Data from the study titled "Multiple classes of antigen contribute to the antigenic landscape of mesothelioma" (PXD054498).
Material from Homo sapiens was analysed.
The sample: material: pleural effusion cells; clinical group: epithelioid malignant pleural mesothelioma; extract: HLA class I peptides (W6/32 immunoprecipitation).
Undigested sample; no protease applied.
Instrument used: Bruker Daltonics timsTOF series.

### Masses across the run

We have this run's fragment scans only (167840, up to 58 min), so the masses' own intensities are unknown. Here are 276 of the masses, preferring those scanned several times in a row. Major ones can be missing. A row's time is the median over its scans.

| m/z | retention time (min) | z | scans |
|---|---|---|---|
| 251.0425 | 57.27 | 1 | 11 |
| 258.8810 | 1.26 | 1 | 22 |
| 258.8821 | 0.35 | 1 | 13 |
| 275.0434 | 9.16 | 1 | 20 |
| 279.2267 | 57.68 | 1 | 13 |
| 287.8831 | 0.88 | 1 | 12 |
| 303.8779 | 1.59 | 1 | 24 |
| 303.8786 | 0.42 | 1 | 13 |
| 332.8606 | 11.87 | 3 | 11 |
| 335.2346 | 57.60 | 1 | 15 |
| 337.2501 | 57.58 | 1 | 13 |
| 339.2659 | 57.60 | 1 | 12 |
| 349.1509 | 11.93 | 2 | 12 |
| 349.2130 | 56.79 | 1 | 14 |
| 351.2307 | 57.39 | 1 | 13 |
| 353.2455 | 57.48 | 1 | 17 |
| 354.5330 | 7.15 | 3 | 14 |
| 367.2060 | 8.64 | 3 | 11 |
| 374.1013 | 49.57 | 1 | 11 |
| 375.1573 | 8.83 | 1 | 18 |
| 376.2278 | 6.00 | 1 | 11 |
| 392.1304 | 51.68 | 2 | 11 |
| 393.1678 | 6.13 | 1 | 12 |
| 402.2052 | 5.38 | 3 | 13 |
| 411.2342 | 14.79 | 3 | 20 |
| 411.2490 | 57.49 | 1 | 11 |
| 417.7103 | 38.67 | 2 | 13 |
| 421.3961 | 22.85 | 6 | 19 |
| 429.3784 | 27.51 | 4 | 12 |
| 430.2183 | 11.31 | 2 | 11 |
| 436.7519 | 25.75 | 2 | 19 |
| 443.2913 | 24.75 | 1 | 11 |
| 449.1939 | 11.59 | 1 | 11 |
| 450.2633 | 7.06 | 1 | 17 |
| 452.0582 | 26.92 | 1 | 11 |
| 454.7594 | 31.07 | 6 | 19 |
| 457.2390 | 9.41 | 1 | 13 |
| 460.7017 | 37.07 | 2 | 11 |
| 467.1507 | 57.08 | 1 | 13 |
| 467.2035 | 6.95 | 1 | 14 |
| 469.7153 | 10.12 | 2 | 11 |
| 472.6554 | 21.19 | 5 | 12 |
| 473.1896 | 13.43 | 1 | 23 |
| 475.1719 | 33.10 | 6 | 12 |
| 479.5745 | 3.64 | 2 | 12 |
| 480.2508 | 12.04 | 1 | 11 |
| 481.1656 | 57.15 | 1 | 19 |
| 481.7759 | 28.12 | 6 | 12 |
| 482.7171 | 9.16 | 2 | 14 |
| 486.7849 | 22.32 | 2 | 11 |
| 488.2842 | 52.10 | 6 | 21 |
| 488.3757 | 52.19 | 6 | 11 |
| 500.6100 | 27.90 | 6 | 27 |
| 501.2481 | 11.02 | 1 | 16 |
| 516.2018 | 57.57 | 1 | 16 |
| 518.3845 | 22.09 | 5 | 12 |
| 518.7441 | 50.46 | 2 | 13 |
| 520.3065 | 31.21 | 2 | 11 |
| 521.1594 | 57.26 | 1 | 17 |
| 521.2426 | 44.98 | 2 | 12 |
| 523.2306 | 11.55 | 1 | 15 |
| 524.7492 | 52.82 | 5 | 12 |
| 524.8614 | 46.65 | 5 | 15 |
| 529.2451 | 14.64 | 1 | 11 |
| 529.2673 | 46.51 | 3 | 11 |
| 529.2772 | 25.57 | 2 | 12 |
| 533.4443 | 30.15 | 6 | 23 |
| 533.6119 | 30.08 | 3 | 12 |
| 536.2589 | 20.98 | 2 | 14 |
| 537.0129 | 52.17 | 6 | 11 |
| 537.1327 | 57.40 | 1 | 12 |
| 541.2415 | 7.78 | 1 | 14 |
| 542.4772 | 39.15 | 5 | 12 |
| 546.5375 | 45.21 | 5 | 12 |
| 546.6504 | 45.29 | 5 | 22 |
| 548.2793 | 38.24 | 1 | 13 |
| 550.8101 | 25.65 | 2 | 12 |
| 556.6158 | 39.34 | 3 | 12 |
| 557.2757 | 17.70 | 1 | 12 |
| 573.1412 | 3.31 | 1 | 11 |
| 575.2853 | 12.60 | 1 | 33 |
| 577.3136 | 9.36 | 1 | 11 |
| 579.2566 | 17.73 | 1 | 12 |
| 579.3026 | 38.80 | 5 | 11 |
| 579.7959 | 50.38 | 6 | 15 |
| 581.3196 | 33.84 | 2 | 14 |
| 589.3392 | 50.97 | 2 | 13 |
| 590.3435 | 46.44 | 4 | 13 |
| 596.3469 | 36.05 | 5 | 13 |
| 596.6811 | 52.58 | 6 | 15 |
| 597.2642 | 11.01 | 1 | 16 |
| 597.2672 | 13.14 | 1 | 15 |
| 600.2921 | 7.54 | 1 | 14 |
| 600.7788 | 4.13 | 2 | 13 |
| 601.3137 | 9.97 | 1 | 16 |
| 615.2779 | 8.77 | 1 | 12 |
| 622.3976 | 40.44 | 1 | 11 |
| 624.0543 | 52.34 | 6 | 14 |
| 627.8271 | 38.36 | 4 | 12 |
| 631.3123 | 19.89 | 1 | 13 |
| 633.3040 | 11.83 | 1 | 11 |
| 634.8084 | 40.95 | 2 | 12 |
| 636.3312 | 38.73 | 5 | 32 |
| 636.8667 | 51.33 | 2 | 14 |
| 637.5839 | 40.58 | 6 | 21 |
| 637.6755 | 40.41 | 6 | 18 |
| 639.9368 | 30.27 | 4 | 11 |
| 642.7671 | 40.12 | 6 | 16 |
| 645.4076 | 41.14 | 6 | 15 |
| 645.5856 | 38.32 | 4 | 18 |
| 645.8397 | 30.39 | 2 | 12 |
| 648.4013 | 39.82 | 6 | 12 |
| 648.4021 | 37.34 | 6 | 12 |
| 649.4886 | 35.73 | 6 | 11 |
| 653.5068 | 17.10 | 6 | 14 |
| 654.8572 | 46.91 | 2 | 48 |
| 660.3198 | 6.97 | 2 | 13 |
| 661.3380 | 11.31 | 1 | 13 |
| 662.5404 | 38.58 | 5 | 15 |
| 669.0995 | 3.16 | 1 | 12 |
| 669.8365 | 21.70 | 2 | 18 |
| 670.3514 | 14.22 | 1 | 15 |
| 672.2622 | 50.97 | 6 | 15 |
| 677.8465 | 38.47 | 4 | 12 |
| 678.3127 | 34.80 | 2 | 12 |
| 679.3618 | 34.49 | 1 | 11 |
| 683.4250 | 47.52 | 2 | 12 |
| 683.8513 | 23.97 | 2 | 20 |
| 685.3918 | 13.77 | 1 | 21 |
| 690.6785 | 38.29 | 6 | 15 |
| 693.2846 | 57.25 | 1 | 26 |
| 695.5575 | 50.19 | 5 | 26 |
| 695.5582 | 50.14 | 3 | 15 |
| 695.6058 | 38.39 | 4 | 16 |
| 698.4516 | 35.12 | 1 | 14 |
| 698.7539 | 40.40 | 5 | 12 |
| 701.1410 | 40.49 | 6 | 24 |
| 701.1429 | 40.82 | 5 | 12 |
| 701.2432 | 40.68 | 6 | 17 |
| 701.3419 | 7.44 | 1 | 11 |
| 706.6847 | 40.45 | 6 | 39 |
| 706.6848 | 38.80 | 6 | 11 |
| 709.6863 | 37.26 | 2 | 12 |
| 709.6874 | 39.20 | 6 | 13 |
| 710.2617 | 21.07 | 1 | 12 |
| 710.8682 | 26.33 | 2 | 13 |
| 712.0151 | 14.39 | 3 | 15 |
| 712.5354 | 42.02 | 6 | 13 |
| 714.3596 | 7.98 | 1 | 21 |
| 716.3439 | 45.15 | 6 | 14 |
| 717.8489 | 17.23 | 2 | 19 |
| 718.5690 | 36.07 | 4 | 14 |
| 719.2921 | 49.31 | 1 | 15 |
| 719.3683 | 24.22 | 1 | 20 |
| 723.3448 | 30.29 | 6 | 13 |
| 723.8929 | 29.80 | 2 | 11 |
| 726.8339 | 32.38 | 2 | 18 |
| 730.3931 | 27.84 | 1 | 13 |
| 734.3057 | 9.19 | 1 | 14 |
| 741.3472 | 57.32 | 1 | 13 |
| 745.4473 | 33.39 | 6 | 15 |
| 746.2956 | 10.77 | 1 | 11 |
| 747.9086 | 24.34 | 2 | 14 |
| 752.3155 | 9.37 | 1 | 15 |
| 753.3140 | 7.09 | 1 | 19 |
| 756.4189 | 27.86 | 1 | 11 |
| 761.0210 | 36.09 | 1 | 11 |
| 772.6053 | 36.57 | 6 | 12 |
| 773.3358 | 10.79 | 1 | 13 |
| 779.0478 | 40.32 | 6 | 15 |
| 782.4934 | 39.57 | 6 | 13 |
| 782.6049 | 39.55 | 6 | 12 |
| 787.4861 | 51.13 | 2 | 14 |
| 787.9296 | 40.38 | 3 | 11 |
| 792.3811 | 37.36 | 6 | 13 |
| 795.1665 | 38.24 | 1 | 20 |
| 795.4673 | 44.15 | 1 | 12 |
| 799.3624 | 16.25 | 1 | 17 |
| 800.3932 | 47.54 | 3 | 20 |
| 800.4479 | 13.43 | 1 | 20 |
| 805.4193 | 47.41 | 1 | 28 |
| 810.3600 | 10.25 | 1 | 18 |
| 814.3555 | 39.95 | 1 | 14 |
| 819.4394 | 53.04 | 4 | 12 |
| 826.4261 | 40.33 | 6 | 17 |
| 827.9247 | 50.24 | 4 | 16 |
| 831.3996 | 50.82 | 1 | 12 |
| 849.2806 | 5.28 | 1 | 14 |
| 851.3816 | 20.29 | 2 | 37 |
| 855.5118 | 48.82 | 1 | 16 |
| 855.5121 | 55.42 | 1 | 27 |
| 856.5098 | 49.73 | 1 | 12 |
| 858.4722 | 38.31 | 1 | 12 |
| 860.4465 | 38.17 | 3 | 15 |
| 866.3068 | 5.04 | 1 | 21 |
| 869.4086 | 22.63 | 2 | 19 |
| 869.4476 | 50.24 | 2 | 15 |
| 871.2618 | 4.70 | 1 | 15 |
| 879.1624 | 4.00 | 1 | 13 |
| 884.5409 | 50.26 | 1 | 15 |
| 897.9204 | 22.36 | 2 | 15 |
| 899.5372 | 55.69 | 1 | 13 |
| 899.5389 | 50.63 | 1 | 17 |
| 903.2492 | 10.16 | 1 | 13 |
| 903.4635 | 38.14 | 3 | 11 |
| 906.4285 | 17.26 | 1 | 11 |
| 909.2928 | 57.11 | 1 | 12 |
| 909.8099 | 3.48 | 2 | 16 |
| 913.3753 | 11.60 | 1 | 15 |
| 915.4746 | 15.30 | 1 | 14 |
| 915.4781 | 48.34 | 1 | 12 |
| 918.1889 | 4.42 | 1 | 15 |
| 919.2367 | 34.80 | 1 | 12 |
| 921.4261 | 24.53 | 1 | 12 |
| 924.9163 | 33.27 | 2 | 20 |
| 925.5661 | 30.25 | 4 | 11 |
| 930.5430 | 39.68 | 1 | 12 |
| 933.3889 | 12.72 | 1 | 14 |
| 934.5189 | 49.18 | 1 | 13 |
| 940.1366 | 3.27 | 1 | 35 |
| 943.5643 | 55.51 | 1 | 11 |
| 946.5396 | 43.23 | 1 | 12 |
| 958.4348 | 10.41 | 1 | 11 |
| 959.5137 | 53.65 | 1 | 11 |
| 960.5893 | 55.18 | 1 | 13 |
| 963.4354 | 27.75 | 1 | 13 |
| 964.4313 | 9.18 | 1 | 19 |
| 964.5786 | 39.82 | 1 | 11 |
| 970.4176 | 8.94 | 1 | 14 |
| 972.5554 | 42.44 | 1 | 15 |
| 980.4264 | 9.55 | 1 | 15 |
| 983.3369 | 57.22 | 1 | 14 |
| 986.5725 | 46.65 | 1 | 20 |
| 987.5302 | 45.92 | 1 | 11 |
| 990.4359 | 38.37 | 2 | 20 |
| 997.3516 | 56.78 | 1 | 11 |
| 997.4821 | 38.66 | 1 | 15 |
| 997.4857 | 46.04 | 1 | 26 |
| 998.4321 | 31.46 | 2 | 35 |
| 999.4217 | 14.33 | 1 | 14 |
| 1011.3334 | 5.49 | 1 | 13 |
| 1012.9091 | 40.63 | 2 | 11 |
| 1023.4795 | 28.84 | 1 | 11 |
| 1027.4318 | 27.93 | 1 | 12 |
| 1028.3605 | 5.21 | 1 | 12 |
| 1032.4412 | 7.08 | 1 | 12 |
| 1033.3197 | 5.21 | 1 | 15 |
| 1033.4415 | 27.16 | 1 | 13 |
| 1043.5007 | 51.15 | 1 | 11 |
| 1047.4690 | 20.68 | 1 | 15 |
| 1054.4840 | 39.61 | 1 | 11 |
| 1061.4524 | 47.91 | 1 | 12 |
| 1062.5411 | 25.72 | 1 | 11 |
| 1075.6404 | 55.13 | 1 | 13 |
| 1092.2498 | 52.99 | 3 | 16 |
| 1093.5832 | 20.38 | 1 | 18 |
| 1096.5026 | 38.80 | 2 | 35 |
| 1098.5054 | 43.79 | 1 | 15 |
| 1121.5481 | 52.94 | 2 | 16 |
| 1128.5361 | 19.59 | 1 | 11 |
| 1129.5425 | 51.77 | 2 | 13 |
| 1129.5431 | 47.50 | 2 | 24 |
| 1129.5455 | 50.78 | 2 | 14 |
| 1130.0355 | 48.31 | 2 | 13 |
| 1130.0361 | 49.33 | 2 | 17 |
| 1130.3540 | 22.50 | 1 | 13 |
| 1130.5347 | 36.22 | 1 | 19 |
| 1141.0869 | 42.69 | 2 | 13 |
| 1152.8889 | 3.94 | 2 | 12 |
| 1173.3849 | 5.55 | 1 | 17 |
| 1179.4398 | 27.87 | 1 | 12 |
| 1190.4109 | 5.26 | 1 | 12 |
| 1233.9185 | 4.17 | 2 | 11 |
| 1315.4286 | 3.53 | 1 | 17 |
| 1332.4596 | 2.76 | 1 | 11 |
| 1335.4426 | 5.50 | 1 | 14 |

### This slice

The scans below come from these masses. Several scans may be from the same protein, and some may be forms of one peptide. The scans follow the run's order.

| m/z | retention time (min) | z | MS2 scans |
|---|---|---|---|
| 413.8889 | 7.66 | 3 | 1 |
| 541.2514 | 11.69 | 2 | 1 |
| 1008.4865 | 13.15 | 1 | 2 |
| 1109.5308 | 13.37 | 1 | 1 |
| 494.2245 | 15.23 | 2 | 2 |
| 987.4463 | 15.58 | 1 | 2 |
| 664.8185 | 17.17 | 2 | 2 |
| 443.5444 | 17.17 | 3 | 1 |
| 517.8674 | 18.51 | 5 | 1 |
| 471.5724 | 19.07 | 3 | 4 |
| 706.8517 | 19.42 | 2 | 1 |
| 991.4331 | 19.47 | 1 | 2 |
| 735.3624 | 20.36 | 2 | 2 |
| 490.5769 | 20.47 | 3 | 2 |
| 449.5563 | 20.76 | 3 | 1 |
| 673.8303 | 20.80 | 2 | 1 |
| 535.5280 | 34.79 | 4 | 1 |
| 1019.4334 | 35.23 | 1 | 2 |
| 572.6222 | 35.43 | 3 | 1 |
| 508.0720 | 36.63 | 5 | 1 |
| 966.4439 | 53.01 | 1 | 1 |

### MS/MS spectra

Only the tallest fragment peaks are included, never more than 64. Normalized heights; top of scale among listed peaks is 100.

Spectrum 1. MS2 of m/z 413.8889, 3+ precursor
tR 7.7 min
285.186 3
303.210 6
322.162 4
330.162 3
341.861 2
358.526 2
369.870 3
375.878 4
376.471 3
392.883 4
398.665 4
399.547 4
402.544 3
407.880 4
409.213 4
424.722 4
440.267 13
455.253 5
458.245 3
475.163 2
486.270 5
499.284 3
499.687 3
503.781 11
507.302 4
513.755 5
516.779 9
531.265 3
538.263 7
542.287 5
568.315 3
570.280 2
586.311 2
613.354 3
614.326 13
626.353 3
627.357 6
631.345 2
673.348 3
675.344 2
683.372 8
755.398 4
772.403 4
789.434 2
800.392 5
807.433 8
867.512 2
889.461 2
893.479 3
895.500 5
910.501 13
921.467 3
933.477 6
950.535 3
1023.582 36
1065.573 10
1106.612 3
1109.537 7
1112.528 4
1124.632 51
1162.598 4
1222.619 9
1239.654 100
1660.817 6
Top candidate: DTLRQWHKR
Confidence in the match: near certain
From: Ras and Rab interactor 2 (RIN2, Q8WYP3)
Annotated peaks: 303.210 [y2+], 440.267 [y3+], 910.501 [y6+], 1023.582 [y7+], 341.861 [y7+++], 1124.632 [y8+], 330.162 [b3+], 614.326 [b5+], 800.392 [b6+], 893.479 [y6-NH3+], 503.781 [y7-NH3++], 1106.612 [y8-H2O+], 772.403 [a6+], 1239.654 [precursor+]

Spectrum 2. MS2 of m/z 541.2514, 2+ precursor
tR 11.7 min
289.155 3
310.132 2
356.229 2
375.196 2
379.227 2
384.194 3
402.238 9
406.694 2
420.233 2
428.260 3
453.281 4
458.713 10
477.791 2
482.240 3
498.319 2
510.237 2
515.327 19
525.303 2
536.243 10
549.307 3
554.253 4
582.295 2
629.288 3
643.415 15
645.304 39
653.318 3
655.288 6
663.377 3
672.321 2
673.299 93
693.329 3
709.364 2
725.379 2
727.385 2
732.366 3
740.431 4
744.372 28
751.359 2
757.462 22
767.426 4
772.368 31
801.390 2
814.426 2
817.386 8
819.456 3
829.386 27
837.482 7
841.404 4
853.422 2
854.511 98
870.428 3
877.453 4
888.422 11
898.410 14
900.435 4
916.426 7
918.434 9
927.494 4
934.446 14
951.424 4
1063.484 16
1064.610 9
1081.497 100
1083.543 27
Top candidate: YTRDHVGSF
Confidence in the match: near certain
From: Mitochondrial potassium channel ATP-binding subunit (ABCB8, Q9NUT2)
Annotated peaks: 310.132 [y3+], 817.386 [y7+], 918.434 [y8+], 536.243 [b4+], 673.299 [b5+], 772.368 [b6+], 829.386 [b7+], 916.426 [b8+], 458.713 [b8++], 900.435 [y8-H2O+], 655.288 [b5-H2O+], 898.410 [b8-H2O+], 645.304 [a5+], 744.372 [a6+], 801.390 [a7+], 888.422 [a8+], 1081.497 [precursor+], 510.237 [internal-TRDH]
Probable co-eluting peptide: EVPNKIINR, charge 2, m/z 541.81; its peaks: 289.155 [y2+], 402.238 [y3+], 515.327 [y4+], 643.415 [y5+], 757.462 [y6+], 854.511 [y7+]

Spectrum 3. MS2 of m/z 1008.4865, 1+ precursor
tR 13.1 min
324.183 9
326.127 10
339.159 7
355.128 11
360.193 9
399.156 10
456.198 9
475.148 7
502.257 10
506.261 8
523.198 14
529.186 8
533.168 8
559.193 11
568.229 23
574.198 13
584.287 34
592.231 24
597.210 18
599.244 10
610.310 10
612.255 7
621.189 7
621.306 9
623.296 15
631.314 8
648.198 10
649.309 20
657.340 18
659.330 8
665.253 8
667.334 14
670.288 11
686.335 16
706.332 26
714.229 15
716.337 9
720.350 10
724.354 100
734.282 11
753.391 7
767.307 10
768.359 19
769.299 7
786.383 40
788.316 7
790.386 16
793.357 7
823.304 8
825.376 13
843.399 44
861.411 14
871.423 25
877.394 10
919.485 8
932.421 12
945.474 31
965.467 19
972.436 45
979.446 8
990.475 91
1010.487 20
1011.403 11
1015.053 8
Top candidate: HFGGGKTTGF
Confidence in the match: near certain
From: Small ribosomal subunit protein eS24 (RPS24, P62847)
Annotated peaks: 610.310 [y6+], 667.334 [y7+], 724.354 [y8+], 871.423 [y9+], 456.198 [b5+], 584.287 [b6+], 786.383 [b8+], 843.399 [b9+], 768.359 [b8-H2O+], 990.475 [precursor-H2O+]

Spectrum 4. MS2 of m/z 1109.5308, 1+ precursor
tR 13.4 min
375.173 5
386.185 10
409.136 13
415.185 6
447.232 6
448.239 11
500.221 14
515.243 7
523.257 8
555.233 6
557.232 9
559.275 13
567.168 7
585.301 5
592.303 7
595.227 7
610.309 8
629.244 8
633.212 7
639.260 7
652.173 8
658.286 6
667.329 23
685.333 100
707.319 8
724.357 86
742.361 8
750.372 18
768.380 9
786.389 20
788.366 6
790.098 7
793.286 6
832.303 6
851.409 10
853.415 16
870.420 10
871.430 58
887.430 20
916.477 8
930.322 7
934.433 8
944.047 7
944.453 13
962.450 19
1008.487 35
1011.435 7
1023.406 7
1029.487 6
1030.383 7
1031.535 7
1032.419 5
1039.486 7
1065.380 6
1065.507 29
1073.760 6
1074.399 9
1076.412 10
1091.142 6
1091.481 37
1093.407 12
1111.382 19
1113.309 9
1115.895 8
Relative to scan 3, this peptide measures about 101.04 Da heavier. Shared peaks include scan 3's y6+, y7+, y8+ and y9+. Shifted by that mass: scan 3's b5+ to 557.232 (b6+ here), b6+ to 685.333 (b7+ here), b8+ to 887.430 (b9+ here), b9+ to 944.453 (b10+ here).
Top candidate: THFGGGKTTGF
Confidence in the match: near certain
From: Small ribosomal subunit protein eS24 (RPS24, P62847)
Annotated peaks: 610.309 [y6+], 667.329 [y7+], 724.357 [y8+], 871.430 [y9+], 1008.487 [y10+], 386.185 [b3+], 500.221 [b5+], 557.232 [b6+], 685.333 [b7+], 786.389 [b8+], 887.430 [b9+], 944.453 [b10+], 592.303 [y6-H2O+], 707.319 [y8-NH3+], 853.415 [y9-H2O+], 768.380 [b8-H2O+], 870.420 [b9-NH3+], 1091.481 [precursor-H2O+]

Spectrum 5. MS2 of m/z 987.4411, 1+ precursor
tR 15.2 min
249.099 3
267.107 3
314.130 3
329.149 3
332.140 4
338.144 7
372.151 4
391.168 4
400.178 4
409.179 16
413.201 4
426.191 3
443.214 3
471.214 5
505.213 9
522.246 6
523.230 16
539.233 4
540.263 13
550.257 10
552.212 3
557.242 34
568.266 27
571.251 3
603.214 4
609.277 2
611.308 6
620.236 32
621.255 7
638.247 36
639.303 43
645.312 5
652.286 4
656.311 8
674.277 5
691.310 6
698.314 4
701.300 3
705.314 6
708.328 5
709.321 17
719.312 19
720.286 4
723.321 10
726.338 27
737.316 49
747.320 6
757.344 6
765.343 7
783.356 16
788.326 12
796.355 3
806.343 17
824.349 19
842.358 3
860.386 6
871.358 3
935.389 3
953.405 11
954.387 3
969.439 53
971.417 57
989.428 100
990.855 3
Top candidate: ETTVHASGW
Confidence in the match: near certain
From: Bcl-2-like protein 13 (BCL2L13, Q9BXK5)
Annotated peaks: 557.242 [y5+], 656.311 [y6+], 757.344 [y7+], 332.140 [b3+], 568.266 [b5+], 639.303 [b6+], 726.338 [b7+], 783.356 [b8+], 539.233 [y5-H2O+], 413.201 [b4-H2O+], 550.257 [b5-H2O+], 708.328 [b7-H2O+], 765.343 [b8-H2O+], 611.308 [a6+], 969.439 [precursor-H2O+]

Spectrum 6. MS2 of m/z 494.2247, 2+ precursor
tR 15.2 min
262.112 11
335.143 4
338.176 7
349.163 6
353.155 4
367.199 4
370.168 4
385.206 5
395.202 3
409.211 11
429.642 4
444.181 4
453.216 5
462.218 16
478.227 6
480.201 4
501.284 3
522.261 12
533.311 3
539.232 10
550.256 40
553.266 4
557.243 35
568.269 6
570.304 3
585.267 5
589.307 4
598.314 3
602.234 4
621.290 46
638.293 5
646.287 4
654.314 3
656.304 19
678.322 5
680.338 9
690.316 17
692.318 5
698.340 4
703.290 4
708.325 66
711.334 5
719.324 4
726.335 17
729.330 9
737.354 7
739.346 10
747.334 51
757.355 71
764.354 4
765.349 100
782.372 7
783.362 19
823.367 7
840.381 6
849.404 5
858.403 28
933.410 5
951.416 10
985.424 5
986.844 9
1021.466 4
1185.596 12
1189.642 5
Same neutral mass as scan 5, in a different charge state and at about the same time. The peaks in common include scan 5's b5+, b7+, b8+, y5+, y6+ and y7+.
Top candidate: ETTVHASGW
Confidence in the match: near certain
From: Bcl-2-like protein 13 (BCL2L13, Q9BXK5)
Annotated peaks: 262.112 [y2+], 557.243 [y5+], 656.304 [y6+], 757.355 [y7+], 858.403 [y8+], 568.269 [b5+], 726.335 [b7+], 783.362 [b8+], 539.232 [y5-H2O+], 638.293 [y6-H2O+], 739.346 [y7-H2O+], 840.381 [y8-H2O+], 550.256 [b5-H2O+], 621.290 [b6-H2O+], 708.325 [b7-H2O+], 765.349 [b8-H2O+], 698.340 [a7+], 338.176 [internal-TVH], 353.155 [internal-HASG], 395.202 [internal-VHAS], 409.211 [internal-TVHA]

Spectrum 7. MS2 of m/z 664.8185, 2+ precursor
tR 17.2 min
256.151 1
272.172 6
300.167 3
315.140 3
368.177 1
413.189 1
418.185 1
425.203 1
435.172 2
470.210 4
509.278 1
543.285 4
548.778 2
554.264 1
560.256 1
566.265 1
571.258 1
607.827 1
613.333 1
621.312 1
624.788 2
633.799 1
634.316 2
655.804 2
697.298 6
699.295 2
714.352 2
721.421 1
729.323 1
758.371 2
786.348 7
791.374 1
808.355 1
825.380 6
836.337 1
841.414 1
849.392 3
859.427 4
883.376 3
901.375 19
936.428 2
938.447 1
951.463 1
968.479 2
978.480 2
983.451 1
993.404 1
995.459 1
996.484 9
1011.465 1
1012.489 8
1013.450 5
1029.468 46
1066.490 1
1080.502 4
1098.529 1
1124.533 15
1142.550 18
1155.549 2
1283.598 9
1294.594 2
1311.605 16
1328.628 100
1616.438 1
Top candidate: WIKDSQTHQW
Confidence in the match: near certain
From: Macrophage-expressed gene 1 protein (MPEG1, Q2M385)
Annotated peaks: 470.210 [y3+], 571.258 [y4+], 786.348 [y6+], 901.375 [y7+], 1029.468 [y8+], 1142.550 [y9+], 300.167 [b2+], 543.285 [b4+], 758.371 [b6+], 859.427 [b7+], 996.484 [b8+], 1124.533 [b9+], 315.140 [y2-H2O+], 883.376 [y7-H2O+], 1011.465 [y8-H2O+], 841.414 [b7-H2O+], 978.480 [b8-H2O+], 554.264 [b9-NH3++], 272.172 [a2+], 968.479 [a8+], 655.804 [precursor-H2O++], 1328.628 [precursor+]

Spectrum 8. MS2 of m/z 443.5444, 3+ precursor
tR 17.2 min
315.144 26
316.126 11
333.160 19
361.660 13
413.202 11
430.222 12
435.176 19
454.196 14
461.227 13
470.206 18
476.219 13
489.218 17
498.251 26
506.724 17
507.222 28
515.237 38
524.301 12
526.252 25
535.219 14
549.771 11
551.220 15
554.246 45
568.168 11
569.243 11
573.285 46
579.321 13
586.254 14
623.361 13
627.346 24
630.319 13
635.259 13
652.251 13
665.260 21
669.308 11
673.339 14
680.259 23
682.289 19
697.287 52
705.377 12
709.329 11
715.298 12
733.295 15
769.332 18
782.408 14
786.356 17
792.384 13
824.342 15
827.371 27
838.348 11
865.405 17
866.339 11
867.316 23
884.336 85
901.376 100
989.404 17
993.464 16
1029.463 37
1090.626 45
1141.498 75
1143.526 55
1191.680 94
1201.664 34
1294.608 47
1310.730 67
Same neutral mass as scan 7, at another charge and at about the same time. The peaks in common include that scan's y3+, y6+, y7+ and y8+.
Top candidate: WIKDSQTHQW
Confidence in the match: near certain
From: Macrophage-expressed gene 1 protein (MPEG1, Q2M385)
Annotated peaks: 333.160 [y2+], 470.206 [y3+], 786.356 [y6+], 901.376 [y7+], 1029.463 [y8+], 515.237 [y8++], 630.319 [b5+], 430.222 [b7++], 315.144 [y2-H2O+], 316.126 [y2-NH3+], 554.246 [y4-NH3+], 682.289 [y5-NH3+], 769.332 [y6-NH3+], 884.336 [y7-NH3+], 506.724 [y8-NH3++], 526.252 [b4-NH3+], 454.196 [internal-SQTH]

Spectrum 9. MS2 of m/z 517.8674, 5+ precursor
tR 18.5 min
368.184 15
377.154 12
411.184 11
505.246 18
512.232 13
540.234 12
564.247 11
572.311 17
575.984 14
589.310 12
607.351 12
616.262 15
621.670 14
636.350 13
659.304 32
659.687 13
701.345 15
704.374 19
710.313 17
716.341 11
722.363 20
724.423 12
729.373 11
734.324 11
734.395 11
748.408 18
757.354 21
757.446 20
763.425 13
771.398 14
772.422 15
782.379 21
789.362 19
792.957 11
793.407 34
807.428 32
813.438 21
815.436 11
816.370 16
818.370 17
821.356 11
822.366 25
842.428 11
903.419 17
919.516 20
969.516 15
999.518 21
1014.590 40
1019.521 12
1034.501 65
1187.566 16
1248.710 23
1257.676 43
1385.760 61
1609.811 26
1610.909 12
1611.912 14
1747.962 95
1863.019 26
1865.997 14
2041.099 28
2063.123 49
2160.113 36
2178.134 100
Top candidate: MIYDSLDYAKKNEPKHRLARH
Confidence in the match: near certain
From: Small ribosomal subunit protein eS24 (RPS24, P62847)
Annotated peaks: 1014.590 [y8+], 572.311 [y9++], 1257.676 [y10+], 1385.760 [y11+], 757.446 [y12++], 792.957 [y13++], 1747.962 [y14+], 1863.019 [y15+], 621.670 [y15+++], 2063.123 [y17+], 2178.134 [y18+], 772.422 [y6-NH3+], 748.408 [y12-H2O++], 2160.113 [y18-H2O+]

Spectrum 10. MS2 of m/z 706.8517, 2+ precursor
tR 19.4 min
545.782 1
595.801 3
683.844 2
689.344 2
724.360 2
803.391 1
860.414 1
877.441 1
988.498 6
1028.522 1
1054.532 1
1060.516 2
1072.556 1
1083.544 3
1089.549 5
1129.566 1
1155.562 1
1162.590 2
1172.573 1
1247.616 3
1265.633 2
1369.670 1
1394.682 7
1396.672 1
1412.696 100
Relative to scan 4, the neutral mass is about 303.17 Da heavier. Shared peaks include scan 4's y8+. Moved by the same mass: scan 4's b3+ to 689.344 (b5+ here), b5+ to 803.391 (b7+ here), b6+ to 860.414 (b8+ here), b7+ to 988.498 (b9+ here), b8+ to 1089.549 (b10+ here).
Top candidate: FRTHFGGGKTTGF
Confidence in the match: near certain
From: Small ribosomal subunit protein eS24 (RPS24, P62847)
Annotated peaks: 724.360 [y8+], 1265.633 [y12+], 689.344 [b5+], 803.391 [b7+], 860.414 [b8+], 988.498 [b9+], 1089.549 [b10+], 595.801 [b11++], 1247.616 [b12+], 1172.573 [b11-H2O+], 1412.696 [precursor+]

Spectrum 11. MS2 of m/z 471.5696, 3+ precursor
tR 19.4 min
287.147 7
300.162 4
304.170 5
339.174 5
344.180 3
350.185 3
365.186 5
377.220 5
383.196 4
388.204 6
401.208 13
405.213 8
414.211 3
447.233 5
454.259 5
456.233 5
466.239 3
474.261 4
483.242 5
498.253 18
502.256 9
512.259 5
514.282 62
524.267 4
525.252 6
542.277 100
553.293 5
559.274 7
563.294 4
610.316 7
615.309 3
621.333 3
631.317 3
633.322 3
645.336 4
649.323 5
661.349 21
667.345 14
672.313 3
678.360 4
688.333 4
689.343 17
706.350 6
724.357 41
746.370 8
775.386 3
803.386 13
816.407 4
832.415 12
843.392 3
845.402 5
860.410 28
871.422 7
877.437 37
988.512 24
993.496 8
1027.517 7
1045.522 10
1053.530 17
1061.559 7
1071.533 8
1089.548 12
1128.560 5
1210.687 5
Same neutral mass as scan 10, in a different charge state and at about the same time. Recurring here: scan 10's b5+, b7+, b8+, b9+, b10+ and y8+.
Top candidate: FRTHFGGGKTTGF
Confidence in the match: near certain
From: Small ribosomal subunit protein eS24 (RPS24, P62847)
Annotated peaks: 553.293 [y5+], 610.316 [y6+], 667.345 [y7+], 724.357 [y8+], 871.422 [y9+], 633.322 [y12++], 304.170 [b2+], 405.213 [b3+], 542.277 [b4+], 689.343 [b5+], 746.370 [b6+], 803.386 [b7+], 860.410 [b8+], 988.512 [b9+], 1089.548 [b10+], 649.323 [y7-H2O+], 706.350 [y8-H2O+], 287.147 [b2-NH3+], 524.267 [b4-H2O+], 525.252 [b4-NH3+], 672.313 [b5-NH3+], 843.392 [b8-NH3+], 1071.533 [b10-H2O+], 615.309 [b12-H2O++], 377.220 [a3+], 514.282 [a4+], 661.349 [a5+], 775.386 [a7+], 832.415 [a8+], 1061.559 [a10+], 300.162 [internal-GGGK]

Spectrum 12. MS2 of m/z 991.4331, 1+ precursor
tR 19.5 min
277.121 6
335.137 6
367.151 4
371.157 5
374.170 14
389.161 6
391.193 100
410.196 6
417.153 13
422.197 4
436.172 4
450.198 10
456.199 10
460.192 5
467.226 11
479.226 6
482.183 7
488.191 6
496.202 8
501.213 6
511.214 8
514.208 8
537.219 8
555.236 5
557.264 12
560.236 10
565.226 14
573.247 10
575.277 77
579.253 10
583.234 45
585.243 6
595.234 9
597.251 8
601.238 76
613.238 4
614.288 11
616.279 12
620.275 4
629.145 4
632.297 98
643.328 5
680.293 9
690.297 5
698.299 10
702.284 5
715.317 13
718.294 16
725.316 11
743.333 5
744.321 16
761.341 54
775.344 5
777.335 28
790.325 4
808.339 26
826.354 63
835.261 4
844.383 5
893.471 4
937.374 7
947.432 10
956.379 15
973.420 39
Top candidate: TEEGPSPQF
Confidence in the match: near certain
From: Programmed cell death protein 2-like (PDCD2L, Q9BRP1)
Annotated peaks: 391.193 [y3+], 575.277 [y5+], 632.297 [y6+], 761.341 [y7+], 417.153 [b4+], 514.208 [b5+], 601.238 [b6+], 698.299 [b7+], 826.354 [b8+], 557.264 [y5-H2O+], 614.288 [y6-H2O+], 743.333 [y7-H2O+], 744.321 [y7-NH3+], 496.202 [b5-H2O+], 583.234 [b6-H2O+], 680.293 [b7-H2O+], 808.339 [b8-H2O+], 389.161 [a4+], 573.247 [a6+], 973.420 [precursor-H2O+], 371.157 [internal-EGPS], 410.196 [internal-PSPQ]

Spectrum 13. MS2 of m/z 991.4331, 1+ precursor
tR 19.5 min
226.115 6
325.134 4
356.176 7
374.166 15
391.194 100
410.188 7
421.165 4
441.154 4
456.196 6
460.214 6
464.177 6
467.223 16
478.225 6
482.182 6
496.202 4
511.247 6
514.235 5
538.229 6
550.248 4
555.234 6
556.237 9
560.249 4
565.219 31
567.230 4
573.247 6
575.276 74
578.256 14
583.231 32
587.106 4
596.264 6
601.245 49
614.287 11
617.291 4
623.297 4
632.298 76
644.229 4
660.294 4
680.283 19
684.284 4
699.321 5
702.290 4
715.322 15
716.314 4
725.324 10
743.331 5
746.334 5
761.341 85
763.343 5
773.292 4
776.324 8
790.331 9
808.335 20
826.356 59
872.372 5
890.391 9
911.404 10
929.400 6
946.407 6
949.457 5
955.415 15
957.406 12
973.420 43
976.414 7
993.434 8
Same precursor as scan 12 and at about the same time. Shared peaks include that scan's b6+, b8+, y3+, y5+, y6+ and y7+.
Top candidate: TEEGPSPQF
Confidence in the match: near certain
From: Programmed cell death protein 2-like (PDCD2L, Q9BRP1)
Annotated peaks: 391.194 [y3+], 478.225 [y4+], 575.276 [y5+], 632.298 [y6+], 761.341 [y7+], 890.391 [y8+], 601.245 [b6+], 826.356 [b8+], 460.214 [y4-H2O+], 614.287 [y6-H2O+], 743.331 [y7-H2O+], 872.372 [y8-H2O+], 496.202 [b5-H2O+], 583.231 [b6-H2O+], 680.283 [b7-H2O+], 808.335 [b8-H2O+], 573.247 [a6+], 973.420 [precursor-H2O+], 226.115 [internal-PQ]

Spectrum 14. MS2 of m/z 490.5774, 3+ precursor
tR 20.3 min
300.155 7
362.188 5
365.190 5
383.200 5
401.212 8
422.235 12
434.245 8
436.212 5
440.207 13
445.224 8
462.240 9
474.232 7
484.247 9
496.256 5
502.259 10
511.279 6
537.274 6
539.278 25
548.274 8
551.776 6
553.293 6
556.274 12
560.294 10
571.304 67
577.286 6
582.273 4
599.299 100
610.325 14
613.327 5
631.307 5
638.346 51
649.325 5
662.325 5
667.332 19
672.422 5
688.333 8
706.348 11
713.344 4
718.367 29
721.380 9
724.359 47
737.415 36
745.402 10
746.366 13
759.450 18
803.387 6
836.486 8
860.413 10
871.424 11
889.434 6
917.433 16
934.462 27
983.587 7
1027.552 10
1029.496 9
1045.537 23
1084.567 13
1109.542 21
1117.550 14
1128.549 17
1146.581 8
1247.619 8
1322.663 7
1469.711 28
Against scan 10, the neutral mass is about 57.02 Da heavier. Recurring here: that scan's y8+. Shifted by that mass: that scan's b5+ to 746.366 (b6+ here), b7+ to 860.413 (b8+ here), b8+ to 917.433 (b9+ here), b9+ to 1045.537 (b10+ here), b10+ to 1146.581 (b11+ here).
Top candidate: GFRTHFGGGKTTGF
Confidence in the match: near certain
From: Small ribosomal subunit protein eS24 (RPS24, P62847)
Annotated peaks: 553.293 [y5+], 610.325 [y6+], 667.332 [y7+], 724.359 [y8+], 871.424 [y9+], 436.212 [y9++], 1109.542 [y11+], 462.240 [b4+], 599.299 [b5+], 300.155 [b5++], 746.366 [b6+], 803.387 [b7+], 860.413 [b8+], 917.433 [b9+], 1045.537 [b10+], 1146.581 [b11+], 1247.619 [b12+], 649.325 [y7-H2O+], 706.348 [y8-H2O+], 445.224 [b4-NH3+], 582.273 [b5-NH3+], 1128.549 [b11-H2O+], 434.245 [a4+], 571.304 [a5+], 718.367 [a6+], 889.434 [a9+], 1469.711 [precursor+]

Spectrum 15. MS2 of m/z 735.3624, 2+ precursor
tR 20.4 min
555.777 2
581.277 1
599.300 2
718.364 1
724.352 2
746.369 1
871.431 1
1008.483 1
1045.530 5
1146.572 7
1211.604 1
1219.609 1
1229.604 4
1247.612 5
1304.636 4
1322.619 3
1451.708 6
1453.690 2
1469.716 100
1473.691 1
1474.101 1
Same neutral mass as scan 14, at another charge and at about the same time. Shared peaks include scan 14's b5+, b6+, b10+, b11+, b12+, y8+ and y9+.
Top candidate: GFRTHFGGGKTTGF
Confidence in the match: near certain
From: Small ribosomal subunit protein eS24 (RPS24, P62847)
Annotated peaks: 724.352 [y8+], 871.431 [y9+], 1008.483 [y10+], 599.300 [b5+], 746.369 [b6+], 1045.530 [b10+], 1146.572 [b11+], 1247.612 [b12+], 1304.636 [b13+], 1229.604 [b12-H2O+], 718.364 [a6+], 1219.609 [a12+], 1469.716 [precursor+]

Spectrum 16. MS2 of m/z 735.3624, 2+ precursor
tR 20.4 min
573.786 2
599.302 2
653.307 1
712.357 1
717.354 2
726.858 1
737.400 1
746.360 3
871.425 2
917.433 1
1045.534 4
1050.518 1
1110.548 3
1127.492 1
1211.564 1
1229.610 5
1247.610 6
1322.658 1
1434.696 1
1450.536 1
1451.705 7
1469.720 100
The same precursor as scan 15 and at about the same time. The peaks in common include scan 15's b5+, b6+, b10+, b12+ and y9+.
Top candidate: GFRTHFGGGKTTGF
Confidence in the match: very likely
From: Small ribosomal subunit protein eS24 (RPS24, P62847)
Annotated peaks: 871.425 [y9+], 599.302 [b5+], 746.360 [b6+], 917.433 [b9+], 1045.534 [b10+], 573.786 [b11++], 1247.610 [b12+], 1229.610 [b12-H2O+], 726.858 [precursor-NH3++], 1469.720 [precursor+]

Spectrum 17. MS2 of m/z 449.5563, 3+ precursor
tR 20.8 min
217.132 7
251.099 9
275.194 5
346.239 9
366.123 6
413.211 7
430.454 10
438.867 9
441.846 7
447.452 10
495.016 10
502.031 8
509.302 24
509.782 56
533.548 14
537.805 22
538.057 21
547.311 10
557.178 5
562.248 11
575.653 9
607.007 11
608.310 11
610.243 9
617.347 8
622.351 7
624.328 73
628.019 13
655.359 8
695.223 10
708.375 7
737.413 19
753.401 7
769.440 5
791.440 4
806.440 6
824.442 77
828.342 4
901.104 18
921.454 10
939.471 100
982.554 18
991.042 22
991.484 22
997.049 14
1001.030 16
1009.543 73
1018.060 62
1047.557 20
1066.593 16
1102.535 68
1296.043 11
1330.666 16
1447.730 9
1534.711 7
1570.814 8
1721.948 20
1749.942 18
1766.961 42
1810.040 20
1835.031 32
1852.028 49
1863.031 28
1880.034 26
Top candidate: MIYDSLDYAKK
Confidence in the match: near certain
From: Small ribosomal subunit protein eS24 (RPS24, P62847)
Annotated peaks: 346.239 [y3+], 509.302 [y4+], 624.328 [y5+], 737.413 [y6+], 824.442 [y7+], 939.471 [y8+], 1102.535 [y9+], 608.310 [y10++], 610.243 [b5+], 806.440 [y7-H2O+], 921.454 [y8-H2O+], 217.132 [a2+], 366.123 [internal-YDS]

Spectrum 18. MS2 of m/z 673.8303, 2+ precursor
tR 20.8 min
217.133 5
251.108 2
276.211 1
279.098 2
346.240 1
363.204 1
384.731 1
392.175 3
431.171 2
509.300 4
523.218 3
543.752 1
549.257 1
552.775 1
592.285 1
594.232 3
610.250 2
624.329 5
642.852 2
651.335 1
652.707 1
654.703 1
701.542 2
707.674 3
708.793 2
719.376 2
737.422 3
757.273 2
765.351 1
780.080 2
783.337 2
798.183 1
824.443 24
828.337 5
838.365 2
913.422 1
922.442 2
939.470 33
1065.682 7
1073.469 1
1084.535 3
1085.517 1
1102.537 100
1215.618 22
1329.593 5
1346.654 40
The same neutral mass as scan 17, in a different charge state and at about the same time. Recurring here: scan 17's b5+, y3+, y4+, y5+, y6+, y7+, y8+ and y9+.
Top candidate: MIYDSLDYAKK
Confidence in the match: near certain
From: Small ribosomal subunit protein eS24 (RPS24, P62847)
Annotated peaks: 346.240 [y3+], 509.300 [y4+], 624.329 [y5+], 737.422 [y6+], 824.443 [y7+], 939.470 [y8+], 1102.537 [y9+], 1215.618 [y10+], 523.218 [b4+], 610.250 [b5+], 838.365 [b7+], 922.442 [y8-NH3+], 1084.535 [y9-H2O+], 1085.517 [y9-NH3+], 217.133 [a2+], 1346.654 [precursor+], 279.098 [internal-YD], 363.204 [internal-YAK], 392.175 [internal-IYD], 431.171 [internal-DSLD]

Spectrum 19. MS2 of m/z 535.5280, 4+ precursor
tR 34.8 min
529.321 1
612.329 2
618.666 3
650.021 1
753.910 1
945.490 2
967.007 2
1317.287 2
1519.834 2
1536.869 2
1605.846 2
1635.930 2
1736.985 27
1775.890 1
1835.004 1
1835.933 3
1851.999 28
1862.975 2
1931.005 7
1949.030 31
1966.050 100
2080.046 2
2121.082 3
Top candidate: [+42.0106]-MNDTVTIRTRKFMTNRL
Confidence in the match: very likely
From: Small ribosomal subunit protein eS24 (RPS24, P62847)
Annotated peaks: 1536.869 [y12+], 1635.930 [y13+], 1736.985 [y14+], 1851.999 [y15+], 1966.050 [y16+], 1519.834 [y12-NH3+], 1949.030 [y16-NH3+]

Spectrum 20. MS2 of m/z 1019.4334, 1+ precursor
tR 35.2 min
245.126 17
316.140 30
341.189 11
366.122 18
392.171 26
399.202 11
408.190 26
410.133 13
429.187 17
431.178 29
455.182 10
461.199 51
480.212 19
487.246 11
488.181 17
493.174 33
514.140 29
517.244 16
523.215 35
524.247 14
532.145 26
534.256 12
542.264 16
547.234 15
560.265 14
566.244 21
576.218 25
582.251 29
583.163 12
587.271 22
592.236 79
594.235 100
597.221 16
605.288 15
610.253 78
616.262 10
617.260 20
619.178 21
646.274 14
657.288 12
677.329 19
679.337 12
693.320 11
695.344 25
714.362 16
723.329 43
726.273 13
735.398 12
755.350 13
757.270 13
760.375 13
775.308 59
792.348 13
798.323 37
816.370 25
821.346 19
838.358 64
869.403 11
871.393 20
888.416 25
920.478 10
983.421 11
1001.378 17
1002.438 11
Against scan 18, the neutral mass is about 327.22 Da lighter. Recurring here: that scan's b4+, b5+ and b7+. Moved by the same mass: scan 18's y9+ to 775.308 (y6+ here).
Top candidate: MIYDSLDY
Confidence in the match: near certain
From: Small ribosomal subunit protein eS24 (RPS24, P62847)
Annotated peaks: 775.308 [y6+], 245.126 [b2+], 408.190 [b3+], 523.215 [b4+], 610.253 [b5+], 723.329 [b6+], 838.358 [b7+], 392.171 [y3-H2O+], 594.235 [y5-H2O+], 592.236 [b5-H2O+], 582.251 [a5+], 695.344 [a6+], 366.122 [internal-YDS], 431.178 [internal-DSLD]

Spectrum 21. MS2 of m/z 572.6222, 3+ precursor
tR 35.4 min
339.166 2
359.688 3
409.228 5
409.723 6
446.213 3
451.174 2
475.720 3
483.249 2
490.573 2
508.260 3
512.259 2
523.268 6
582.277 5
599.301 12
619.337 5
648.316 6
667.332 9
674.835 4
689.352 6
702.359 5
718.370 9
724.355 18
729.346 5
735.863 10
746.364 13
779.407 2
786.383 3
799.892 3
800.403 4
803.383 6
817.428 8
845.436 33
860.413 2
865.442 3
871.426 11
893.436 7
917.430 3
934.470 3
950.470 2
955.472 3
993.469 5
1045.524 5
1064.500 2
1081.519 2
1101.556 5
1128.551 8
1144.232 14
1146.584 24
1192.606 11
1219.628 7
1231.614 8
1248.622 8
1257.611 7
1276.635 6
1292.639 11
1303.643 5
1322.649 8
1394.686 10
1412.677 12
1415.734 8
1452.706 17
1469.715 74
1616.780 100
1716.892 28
Relative to scan 14, this peptide measures about 246.13 Da heavier. The peaks in common include that scan's y7+, y8+ and y9+. Shifted by that mass: scan 14's b5+ to 845.436 (b7+ here).
Top candidate: VFGFRTHFGGGKTTGF
Confidence in the match: very likely
From: Small ribosomal subunit protein eS24 (RPS24, P62847)
Annotated peaks: 667.332 [y7+], 724.355 [y8+], 871.426 [y9+], 1412.677 [y13+], 1469.715 [y14+], 490.573 [y14+++], 1616.780 [y15+], 845.436 [b7+], 582.277 [b11++], 1248.622 [y12-NH3+], 1394.686 [y13-H2O+], 1452.706 [y14-NH3+], 799.892 [y15-H2O++], 817.428 [a7+], 508.260 [internal-FGFR], 800.403 [y15-H2O++ isotope]

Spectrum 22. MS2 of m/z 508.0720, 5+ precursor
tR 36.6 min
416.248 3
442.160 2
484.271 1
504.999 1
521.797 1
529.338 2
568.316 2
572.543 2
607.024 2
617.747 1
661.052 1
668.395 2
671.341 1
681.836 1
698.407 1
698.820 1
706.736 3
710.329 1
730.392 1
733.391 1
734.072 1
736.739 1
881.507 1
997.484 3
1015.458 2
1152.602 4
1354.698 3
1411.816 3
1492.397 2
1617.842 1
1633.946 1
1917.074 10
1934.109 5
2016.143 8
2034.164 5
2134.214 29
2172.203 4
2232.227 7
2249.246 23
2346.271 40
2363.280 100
Compared with scan 19, this peptide measures about 397.24 Da heavier. Shifted by that mass: that scan's y12+ to 1934.109 (y15+ here), y14+ to 2134.214 (y17+ here), y15+ to 2249.246 (y18+ here), y16+ to 2363.280 (y19+ here).
Top candidate: [+42.0106]-MNDTVTIRTRKFMTNRLLQR
Confidence in the match: very likely
From: Small ribosomal subunit protein eS24 (RPS24, P62847)
Annotated peaks: 529.338 [y4+], 1934.109 [y15+], 2134.214 [y17+], 2249.246 [y18+], 2363.280 [y19+], 1917.074 [y15-NH3+], 2016.143 [y16-NH3+], 2232.227 [y18-NH3+], 2346.271 [y19-NH3+], 671.341 [b11-NH3++]

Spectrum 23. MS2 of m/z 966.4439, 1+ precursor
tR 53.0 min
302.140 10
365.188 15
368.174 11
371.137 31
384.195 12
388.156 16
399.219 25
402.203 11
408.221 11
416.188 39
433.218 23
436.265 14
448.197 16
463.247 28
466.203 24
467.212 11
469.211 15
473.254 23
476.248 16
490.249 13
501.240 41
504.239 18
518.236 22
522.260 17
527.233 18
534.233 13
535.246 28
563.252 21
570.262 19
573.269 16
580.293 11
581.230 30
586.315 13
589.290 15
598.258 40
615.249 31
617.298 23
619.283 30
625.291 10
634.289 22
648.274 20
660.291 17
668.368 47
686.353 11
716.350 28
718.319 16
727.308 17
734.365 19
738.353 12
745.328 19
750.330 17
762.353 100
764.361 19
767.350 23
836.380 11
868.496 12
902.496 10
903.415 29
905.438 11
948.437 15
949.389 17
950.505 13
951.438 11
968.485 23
Top candidate: AQMGLNFW
Confidence in the match: near certain
From: Ras and Rab interactor 2 (RIN2, Q8WYP3)
Annotated peaks: 466.203 [y3+], 767.350 [y6+], 388.156 [b4+], 501.240 [b5+], 762.353 [b7+], 448.197 [y3-H2O+], 619.283 [y5-NH3+], 750.330 [y6-NH3+], 371.137 [b4-NH3+], 598.258 [b6-NH3+], 745.328 [b7-NH3+], 473.254 [a5+], 734.365 [a7+], 948.437 [precursor-H2O+], 949.389 [precursor-NH3+], 416.188 [internal-MGLN], 467.212 [y3+ isotope]

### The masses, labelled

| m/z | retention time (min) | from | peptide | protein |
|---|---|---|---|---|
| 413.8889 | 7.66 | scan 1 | DTLRQWHKR | RIN2 |
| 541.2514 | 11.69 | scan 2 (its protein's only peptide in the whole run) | YTRDHVGSF | ABCB8 (rests on one peptide) |
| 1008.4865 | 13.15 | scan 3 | HFGGGKTTGF | RPS24 |
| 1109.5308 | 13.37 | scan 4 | THFGGGKTTGF | RPS24 |
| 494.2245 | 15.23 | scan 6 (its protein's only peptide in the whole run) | ETTVHASGW | BCL2L13 (rests on one peptide) |
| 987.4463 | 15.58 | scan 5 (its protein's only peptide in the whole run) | ETTVHASGW | BCL2L13 (rests on one peptide) |
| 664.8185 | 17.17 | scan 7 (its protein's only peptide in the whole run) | WIKDSQTHQW | MPEG1 (rests on one peptide) |
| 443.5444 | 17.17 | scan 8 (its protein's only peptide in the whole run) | WIKDSQTHQW | MPEG1 (rests on one peptide) |
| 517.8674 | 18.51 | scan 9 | MIYDSLDYAKKNEPKHRLARH | RPS24 |
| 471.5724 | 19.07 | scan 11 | FRTHFGGGKTTGF | RPS24 |
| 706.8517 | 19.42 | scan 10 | FRTHFGGGKTTGF | RPS24 |
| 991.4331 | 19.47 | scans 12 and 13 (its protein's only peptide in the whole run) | TEEGPSPQF | PDCD2L (rests on one peptide) |
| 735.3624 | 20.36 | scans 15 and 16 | GFRTHFGGGKTTGF | RPS24 |
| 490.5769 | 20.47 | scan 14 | GFRTHFGGGKTTGF | RPS24 |
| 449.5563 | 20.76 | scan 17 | MIYDSLDYAKK | RPS24 |
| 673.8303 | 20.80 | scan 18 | MIYDSLDYAKK | RPS24 |
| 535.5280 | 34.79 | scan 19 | [+42.0106]-MNDTVTIRTRKFMTNRL | RPS24 |
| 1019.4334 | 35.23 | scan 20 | MIYDSLDY | RPS24 |
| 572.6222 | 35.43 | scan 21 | VFGFRTHFGGGKTTGF | RPS24 |
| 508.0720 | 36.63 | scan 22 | [+42.0106]-MNDTVTIRTRKFMTNRLLQR | RPS24 |
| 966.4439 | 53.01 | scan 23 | AQMGLNFW | RIN2 |

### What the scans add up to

- Scans 1 and 23: 2 peptides of Ras and Rab interactor 2 (RIN2, Q8WYP3). These scans cover residues 205-212 and 766-774 of its 895 residues.
- Scans 3, 4, 9, 10, 11, 14, 15, 16, 17, 18, 19, 20, 21 and 22: 10 peptides of Small ribosomal subunit protein eS24 (RPS24, P62847). These scans cover residues 1-20, 57-72 and 74-94 of its 133 residues.